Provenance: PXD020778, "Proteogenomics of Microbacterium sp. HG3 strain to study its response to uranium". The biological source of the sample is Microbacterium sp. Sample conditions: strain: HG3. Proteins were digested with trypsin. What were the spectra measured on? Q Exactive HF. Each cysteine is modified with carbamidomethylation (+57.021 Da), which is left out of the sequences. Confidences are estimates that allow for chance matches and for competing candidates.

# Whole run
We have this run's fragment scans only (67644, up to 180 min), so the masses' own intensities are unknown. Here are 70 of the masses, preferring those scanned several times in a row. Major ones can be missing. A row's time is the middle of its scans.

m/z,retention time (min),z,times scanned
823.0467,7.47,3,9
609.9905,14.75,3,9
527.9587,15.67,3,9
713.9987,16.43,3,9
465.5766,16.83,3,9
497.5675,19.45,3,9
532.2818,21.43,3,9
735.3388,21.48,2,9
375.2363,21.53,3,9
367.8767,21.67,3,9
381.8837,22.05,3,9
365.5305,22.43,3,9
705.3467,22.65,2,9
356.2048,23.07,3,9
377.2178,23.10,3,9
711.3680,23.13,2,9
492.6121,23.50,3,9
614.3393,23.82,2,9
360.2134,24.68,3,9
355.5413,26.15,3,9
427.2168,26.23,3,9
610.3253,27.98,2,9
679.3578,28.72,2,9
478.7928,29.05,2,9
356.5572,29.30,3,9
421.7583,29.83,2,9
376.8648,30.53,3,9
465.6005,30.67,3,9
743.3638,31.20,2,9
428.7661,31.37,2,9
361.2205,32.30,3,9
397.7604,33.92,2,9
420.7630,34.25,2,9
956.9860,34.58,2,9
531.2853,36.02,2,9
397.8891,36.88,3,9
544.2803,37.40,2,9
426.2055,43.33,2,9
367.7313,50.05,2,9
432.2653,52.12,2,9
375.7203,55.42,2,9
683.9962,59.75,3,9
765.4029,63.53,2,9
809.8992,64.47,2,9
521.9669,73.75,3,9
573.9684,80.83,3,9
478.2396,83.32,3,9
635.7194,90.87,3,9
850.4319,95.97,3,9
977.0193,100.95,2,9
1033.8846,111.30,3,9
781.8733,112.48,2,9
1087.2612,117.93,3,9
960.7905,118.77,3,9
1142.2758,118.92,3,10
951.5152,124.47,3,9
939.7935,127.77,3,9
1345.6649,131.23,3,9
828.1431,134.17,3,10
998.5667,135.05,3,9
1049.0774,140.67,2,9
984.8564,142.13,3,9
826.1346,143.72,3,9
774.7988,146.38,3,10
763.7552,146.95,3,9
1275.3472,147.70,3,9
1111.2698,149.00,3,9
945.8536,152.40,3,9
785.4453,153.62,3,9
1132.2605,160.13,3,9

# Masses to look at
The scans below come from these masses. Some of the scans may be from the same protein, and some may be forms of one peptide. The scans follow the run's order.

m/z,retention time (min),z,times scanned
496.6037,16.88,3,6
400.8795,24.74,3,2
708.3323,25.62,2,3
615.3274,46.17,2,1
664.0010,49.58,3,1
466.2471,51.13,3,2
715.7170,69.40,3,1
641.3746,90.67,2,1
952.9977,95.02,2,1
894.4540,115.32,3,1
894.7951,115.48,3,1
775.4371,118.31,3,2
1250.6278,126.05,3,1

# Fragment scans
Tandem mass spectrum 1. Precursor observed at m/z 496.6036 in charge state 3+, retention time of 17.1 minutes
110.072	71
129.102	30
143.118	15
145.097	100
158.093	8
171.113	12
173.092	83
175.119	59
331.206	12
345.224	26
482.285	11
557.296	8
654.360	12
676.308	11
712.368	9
Peak annotations: 143.12 internal AV-CO | 145.10 a2 | 158.09 y1-NH3 | 171.11 internal AV | 173.09 b2 | 175.12 y1 | 331.21 y3 | 557.30 y5 | 654.36 y6
Peptide: TAVAATRYPPEGVR (fairly confident)

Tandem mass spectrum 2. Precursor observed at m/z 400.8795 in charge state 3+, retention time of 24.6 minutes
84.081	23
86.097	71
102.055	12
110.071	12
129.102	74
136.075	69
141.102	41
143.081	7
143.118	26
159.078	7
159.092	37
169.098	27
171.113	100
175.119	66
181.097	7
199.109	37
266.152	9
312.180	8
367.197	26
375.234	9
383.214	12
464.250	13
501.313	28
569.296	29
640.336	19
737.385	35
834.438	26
Peak annotations: 110.07 H immonium | 141.10 internal PA-CO | 159.09 W immonium | 169.10 internal PA | 171.11 a2 | 175.12 y1 | 181.10 b2-H2O | 199.11 b2 | 266.15 internal PAP | 312.18 y2 | 367.20 b4 | 383.21 y3 | 464.25 b5 | 569.30 y4 | 640.34 y5 | 737.39 y6 | 834.44 y7
Peptide: PTPAPPAWAHR (confident)
Protein: Probable phosphoketolase (F6W70_17655, A0AAD3X1X4, Microbacterium maritypicum)

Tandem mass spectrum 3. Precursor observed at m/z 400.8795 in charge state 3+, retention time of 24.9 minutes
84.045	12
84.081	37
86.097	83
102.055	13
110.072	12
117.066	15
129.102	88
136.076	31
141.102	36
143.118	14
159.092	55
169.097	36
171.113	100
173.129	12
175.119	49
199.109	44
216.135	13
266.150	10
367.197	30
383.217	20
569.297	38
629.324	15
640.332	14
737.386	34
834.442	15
The same precursor as scan 2 and at about the same time. Shared peaks include that scan's b2, b4, y1, y3, y4, y5, y6 and y7.
Peak annotations: 110.07 H immonium | 141.10 internal PA-CO | 159.09 W immonium | 169.10 internal PA | 171.11 a2 | 175.12 y1 | 199.11 b2 | 266.15 internal PAP | 367.20 b4 | 383.22 y3 | 569.30 y4 | 640.33 y5 | 737.39 y6 | 834.44 y7
Peptide: PTPAPPAWAHR (confident)
Protein: Probable phosphoketolase (F6W70_17655, A0AAD3X1X4, Microbacterium maritypicum)

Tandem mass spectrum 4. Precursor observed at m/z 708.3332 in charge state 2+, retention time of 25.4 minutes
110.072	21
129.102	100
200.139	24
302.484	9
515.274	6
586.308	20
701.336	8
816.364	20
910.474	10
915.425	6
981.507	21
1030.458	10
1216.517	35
Peak annotations: 200.14 b2 | 515.27 y4 | 586.31 y5 | 701.34 y6 | 816.36 y7 | 915.43 y8 | 1030.46 y9 | 1216.52 y11
Peptide: AKGEDVDDAPWGR (confident)

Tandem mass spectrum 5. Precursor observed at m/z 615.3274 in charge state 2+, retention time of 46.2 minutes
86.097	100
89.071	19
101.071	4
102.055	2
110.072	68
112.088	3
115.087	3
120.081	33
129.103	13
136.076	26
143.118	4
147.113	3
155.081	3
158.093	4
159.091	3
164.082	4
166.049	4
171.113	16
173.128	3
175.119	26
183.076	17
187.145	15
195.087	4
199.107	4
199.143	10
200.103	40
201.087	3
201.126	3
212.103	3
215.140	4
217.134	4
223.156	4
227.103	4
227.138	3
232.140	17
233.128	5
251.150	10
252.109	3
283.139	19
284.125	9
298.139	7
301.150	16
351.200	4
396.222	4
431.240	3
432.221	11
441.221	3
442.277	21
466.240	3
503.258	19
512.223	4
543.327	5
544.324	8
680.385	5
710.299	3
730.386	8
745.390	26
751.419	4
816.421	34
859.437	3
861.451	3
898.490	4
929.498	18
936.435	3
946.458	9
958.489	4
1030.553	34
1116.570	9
Peak annotations: 86.10 L/I immonium | 101.07 Q immonium | 102.06 E immonium | 112.09 R-NH3 immonium | 158.09 y1-NH3 | 175.12 y1 | 183.08 b2-NH3 | 187.15 internal TL-CO | 200.10 b2 | 201.09 internal AE | 215.14 internal TL | 232.14 y2 | 283.14 b3-H2O | 284.13 b3-NH3 | 301.15 b3 | 396.22 b4-H2O | 432.22 y4 | 503.26 y5 | 745.39 y7 | 816.42 y8 | 929.50 y9 | 1030.55 y10
Peptide: AQTLAELAAEGR (confident)

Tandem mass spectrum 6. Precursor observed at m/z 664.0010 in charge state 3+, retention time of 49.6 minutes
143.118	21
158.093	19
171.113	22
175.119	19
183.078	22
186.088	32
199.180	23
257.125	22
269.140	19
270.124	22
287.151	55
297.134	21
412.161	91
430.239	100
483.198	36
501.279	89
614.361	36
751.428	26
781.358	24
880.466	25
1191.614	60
Peak annotations: 143.12 internal AV-CO | 158.09 y1-NH3 | 171.11 internal AV | 175.12 y1 | 186.09 internal NA | 257.13 internal NAA | 287.15 a2 | 297.13 b2-H2O | 412.16 b3-NH3 | 430.24 y4 | 483.20 b4-NH3 | 501.28 y5 | 614.36 y6 | 751.43 y7 | 781.36 b7-H2O | 880.47 y8 | 1191.61 y11
Peptide: QWNAAVEPVDEHLAPTGR (fairly confident)
Protein: Probable phosphoketolase (F6W70_17655, A0AAD3X1X4, Microbacterium maritypicum)

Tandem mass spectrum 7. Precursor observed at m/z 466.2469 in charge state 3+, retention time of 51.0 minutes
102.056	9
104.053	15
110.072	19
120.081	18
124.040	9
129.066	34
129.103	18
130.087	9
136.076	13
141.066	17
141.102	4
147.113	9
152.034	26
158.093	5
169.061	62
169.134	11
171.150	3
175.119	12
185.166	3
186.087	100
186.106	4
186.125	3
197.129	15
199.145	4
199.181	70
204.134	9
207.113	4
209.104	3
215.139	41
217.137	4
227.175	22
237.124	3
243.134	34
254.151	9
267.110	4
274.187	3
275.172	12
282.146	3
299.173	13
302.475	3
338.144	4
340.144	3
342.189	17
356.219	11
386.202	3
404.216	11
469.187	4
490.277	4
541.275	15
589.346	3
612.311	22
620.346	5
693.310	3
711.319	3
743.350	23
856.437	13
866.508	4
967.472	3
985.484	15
Peak annotations: 102.06 E immonium | 104.05 M immonium | 110.07 H immonium | 129.07 internal AG | 129.10 y1-H2O | 130.09 y1-NH3 | 147.11 y1 | 158.09 a2 | 169.06 b2-NH3 | 186.09 b2 | 186.13 y2-H2O | 199.18 internal LI-CO | 204.13 y2 | 209.10 internal AH | 215.14 internal IE-CO | 227.18 internal LI | 243.13 internal IE | 267.11 internal HE | 275.17 y3 | 282.15 b3-NH3 | 299.17 b3 | 338.14 internal AHE | 340.14 internal MAH | 356.22 internal LIE | 386.20 y4-H2O | 404.22 y4 | 469.19 internal MAHE | 541.28 y5 | 612.31 y6 | 743.35 y7 | 856.44 y8 | 967.47 y9-H2O | 985.48 y9
Peptide: GQLIEIMAHEAGK (confident)

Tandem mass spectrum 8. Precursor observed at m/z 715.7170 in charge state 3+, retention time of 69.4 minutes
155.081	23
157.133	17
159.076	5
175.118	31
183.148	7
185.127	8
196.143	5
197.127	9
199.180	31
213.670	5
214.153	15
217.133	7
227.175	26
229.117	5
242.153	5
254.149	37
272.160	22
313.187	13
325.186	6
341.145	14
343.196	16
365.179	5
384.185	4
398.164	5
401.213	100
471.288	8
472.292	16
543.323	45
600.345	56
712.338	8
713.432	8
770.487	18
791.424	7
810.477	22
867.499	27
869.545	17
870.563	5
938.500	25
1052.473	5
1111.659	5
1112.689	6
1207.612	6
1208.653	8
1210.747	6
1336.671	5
Peak annotations: 175.12 y1 | 199.18 a2 | 227.18 b2 | 254.15 internal TAV-H2O | 272.16 internal TAV | 325.19 internal GPLG | 341.15 internal PGAD | 398.16 internal PGADG | 543.32 y5 | 600.35 y6 | 713.43 y7 | 810.48 y8 | 867.50 y9 | 938.50 b8
Peptide: ILIADHQFPGADGPLGPTAVR (fairly confident)

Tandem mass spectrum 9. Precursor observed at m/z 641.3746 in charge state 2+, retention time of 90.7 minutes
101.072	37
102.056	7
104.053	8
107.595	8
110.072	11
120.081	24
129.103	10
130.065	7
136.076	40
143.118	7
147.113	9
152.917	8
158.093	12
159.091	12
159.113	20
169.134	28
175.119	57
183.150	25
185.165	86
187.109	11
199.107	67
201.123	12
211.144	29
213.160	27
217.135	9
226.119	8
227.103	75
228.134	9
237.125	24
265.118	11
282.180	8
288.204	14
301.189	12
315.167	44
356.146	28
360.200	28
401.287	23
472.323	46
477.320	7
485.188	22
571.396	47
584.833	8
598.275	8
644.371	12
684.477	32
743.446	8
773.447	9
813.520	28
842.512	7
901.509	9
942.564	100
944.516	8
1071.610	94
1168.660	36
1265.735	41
Peak annotations: 102.06 E immonium | 158.09 y1-NH3 | 175.12 y1 | 183.15 a2 | 185.17 internal LV-CO | 199.11 internal PE-CO | 211.14 b2 | 213.16 internal LV | 227.10 internal PE | 288.20 y2 | 356.15 internal PEE | 401.29 y3 | 472.32 y4 | 485.19 internal PEEE | 571.40 y5 | 584.83 y10^2 | 598.28 b5 | 684.48 y6 | 813.52 y7 | 942.56 y8 | 1071.61 y9 | 1168.66 y10
Peptide: IPEEELVALLR (confident)
Protein: Probable phosphoketolase (F6W70_17655, A0AAD3X1X4, Microbacterium maritypicum)

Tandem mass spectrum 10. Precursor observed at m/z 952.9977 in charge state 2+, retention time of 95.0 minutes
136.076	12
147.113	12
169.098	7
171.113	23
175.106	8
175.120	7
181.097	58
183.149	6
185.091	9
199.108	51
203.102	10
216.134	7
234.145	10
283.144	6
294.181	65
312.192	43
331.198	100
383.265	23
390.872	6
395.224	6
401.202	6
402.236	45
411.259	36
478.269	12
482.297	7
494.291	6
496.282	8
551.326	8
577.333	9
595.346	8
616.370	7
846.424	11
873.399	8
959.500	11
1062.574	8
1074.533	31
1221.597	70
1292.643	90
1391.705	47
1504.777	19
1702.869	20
Peak annotations: 147.11 y1 | 169.10 internal AP | 171.11 internal VA | 175.11 a2 | 181.10 internal TP-H2O | 185.09 b2-H2O | 199.11 internal TP | 203.10 b2 | 216.13 y2-H2O | 234.15 y2 | 294.18 internal PTL-H2O | 312.19 internal PTL | 331.20 y3 | 401.20 b4 | 402.24 y4 | 411.26 internal PTLV | 482.30 internal PTLVA | 496.28 b5-H2O | 595.35 b6-H2O | 616.37 y6 | 846.42 y8 | 959.50 y9 | 1074.53 y10 | 1221.60 y11 | 1292.64 y12 | 1391.71 y13 | 1504.78 y14 | 1702.87 y16
Peptide: TTPTLVAFDLDDTLAPSK (confident)

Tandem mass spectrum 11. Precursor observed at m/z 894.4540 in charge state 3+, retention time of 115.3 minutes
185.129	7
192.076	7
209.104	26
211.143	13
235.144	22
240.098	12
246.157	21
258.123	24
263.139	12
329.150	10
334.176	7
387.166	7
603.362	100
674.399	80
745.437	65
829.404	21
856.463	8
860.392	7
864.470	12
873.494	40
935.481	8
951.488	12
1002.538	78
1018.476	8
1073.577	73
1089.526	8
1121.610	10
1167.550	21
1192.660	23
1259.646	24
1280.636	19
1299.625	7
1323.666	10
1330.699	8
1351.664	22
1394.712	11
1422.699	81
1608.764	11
Peak annotations: 185.13 internal AL | 211.14 internal PL | 235.14 a2 | 246.16 y2 | 258.12 internal AW | 263.14 b2 | 334.18 b3 | 387.17 internal WAE | 603.36 y5 | 674.40 y6 | 745.44 y7 | 856.46 y8-NH3 | 873.49 y8 | 1002.54 y9 | 1073.58 y10 | 1167.55 b11 | 1259.65 y11 | 1280.64 b12 | 1323.67 a13 | 1330.70 y12 | 1351.66 b13 | 1394.71 a14 | 1422.70 b14
Peptide: VYAFGDRTGEALAAWAEQAAPLFAR (confident)

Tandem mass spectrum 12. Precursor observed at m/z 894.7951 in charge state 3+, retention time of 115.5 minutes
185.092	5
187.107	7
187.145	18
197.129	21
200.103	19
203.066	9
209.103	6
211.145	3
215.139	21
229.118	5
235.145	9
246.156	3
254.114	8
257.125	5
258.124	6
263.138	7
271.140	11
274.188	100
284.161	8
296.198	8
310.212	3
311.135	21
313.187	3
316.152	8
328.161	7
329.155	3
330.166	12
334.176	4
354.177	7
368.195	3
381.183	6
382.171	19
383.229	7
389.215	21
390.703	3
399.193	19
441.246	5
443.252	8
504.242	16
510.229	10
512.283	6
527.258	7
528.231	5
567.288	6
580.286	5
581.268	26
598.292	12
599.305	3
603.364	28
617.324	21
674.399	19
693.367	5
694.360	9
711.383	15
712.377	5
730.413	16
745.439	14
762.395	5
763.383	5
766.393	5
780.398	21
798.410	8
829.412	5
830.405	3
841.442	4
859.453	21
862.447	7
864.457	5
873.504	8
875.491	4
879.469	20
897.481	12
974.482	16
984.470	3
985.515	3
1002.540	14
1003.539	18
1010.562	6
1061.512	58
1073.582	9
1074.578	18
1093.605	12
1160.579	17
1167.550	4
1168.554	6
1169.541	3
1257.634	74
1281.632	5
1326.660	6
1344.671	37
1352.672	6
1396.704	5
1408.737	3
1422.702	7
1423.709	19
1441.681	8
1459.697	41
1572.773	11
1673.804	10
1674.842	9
Peak annotations: 235.15 a2 | 246.16 y2 | 263.14 b2 | 334.18 b3 | 603.36 y5 | 674.40 y6 | 745.44 y7 | 873.50 y8 | 985.52 y9-NH3 | 1002.54 y9 | 1003.54 y9 13C | 1073.58 y10 | 1074.58 y10 13C | 1167.55 b11 | 1168.55 b11 13C | 1422.70 b14 | 1423.71 b14 13C
Peptide: VYAFGDRTGEALAAWAEQAAPLFAR at M+1 (fairly confident)

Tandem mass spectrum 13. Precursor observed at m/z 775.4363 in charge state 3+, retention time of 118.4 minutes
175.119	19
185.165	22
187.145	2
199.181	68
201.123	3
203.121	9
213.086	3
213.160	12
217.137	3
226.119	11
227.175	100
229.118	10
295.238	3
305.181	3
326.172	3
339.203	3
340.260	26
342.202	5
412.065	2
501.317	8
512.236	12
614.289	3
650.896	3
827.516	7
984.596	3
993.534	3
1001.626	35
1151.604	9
Peak annotations: 175.12 y1 | 185.17 internal LV-CO | 199.18 a2 | 201.12 internal VE-CO | 213.09 internal PD | 213.16 internal LV | 227.18 b2 | 229.12 internal VE | 326.17 internal PDL | 340.26 b3 | 342.20 internal LVE | 501.32 y8^2 | 512.24 internal PDLAD | 650.90 y11^2 | 984.60 y8-NH3 | 1001.63 y8
Peptide: ILLVEDEPDLADPLAYLLRR (fairly confident)
Protein: Response regulator transcription factor (NMQ05_13705, A0ACD4B3B3, Microbacterium maritypicum)

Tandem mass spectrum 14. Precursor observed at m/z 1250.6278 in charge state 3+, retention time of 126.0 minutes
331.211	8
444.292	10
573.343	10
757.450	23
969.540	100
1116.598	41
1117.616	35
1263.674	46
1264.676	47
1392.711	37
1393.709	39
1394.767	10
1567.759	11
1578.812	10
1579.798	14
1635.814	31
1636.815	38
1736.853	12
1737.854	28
Peak annotations: 331.21 y3 | 444.29 y4 | 573.34 y5 | 757.45 y7 | 969.54 y9 | 1116.60 y10 | 1263.67 y11 | 1264.68 y11 13C | 1392.71 y12 | 1393.71 y12 13C | 1567.76 b15 | 1578.81 y13 | 1635.81 y14 | 1636.82 y14 13C | 1736.85 y15 | 1737.85 b32^2
Peptide: TFIGPEGPRPVSDDVETTLTGWEFFPDALELGVR at M+2 (fairly confident)

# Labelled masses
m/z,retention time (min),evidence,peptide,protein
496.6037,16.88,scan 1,TAVAATRYPPEGVR,-
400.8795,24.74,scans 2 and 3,PTPAPPAWAHR,Probable phosphoketolase (A0AAD3X1X4)
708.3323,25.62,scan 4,AKGEDVDDAPWGR,-
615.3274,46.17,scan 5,AQTLAELAAEGR,-
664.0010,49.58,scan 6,QWNAAVEPVDEHLAPTGR,Probable phosphoketolase (A0AAD3X1X4)
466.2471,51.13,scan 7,GQLIEIMAHEAGK,-
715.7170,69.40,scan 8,ILIADHQFPGADGPLGPTAVR,-
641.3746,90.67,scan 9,IPEEELVALLR,Probable phosphoketolase (A0AAD3X1X4)
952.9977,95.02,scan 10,TTPTLVAFDLDDTLAPSK,-
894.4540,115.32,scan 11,VYAFGDRTGEALAAWAEQAAPLFAR,-
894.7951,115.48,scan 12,VYAFGDRTGEALAAWAEQAAPLFAR at M+1,-
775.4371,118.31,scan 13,ILLVEDEPDLADPLAYLLRR,Response regulator transcription factor (A0ACD4B3B3)
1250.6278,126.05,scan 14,TFIGPEGPRPVSDDVETTLTGWEFFPDALELGVR at M+2,-

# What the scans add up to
- Scans 2, 3, 6 and 9: 3 peptides of Probable phosphoketolase (F6W70_17655, A0AAD3X1X4, Microbacterium maritypicum). These scans cover residues 3-13, 228-238 and 454-471 of its 817 residues.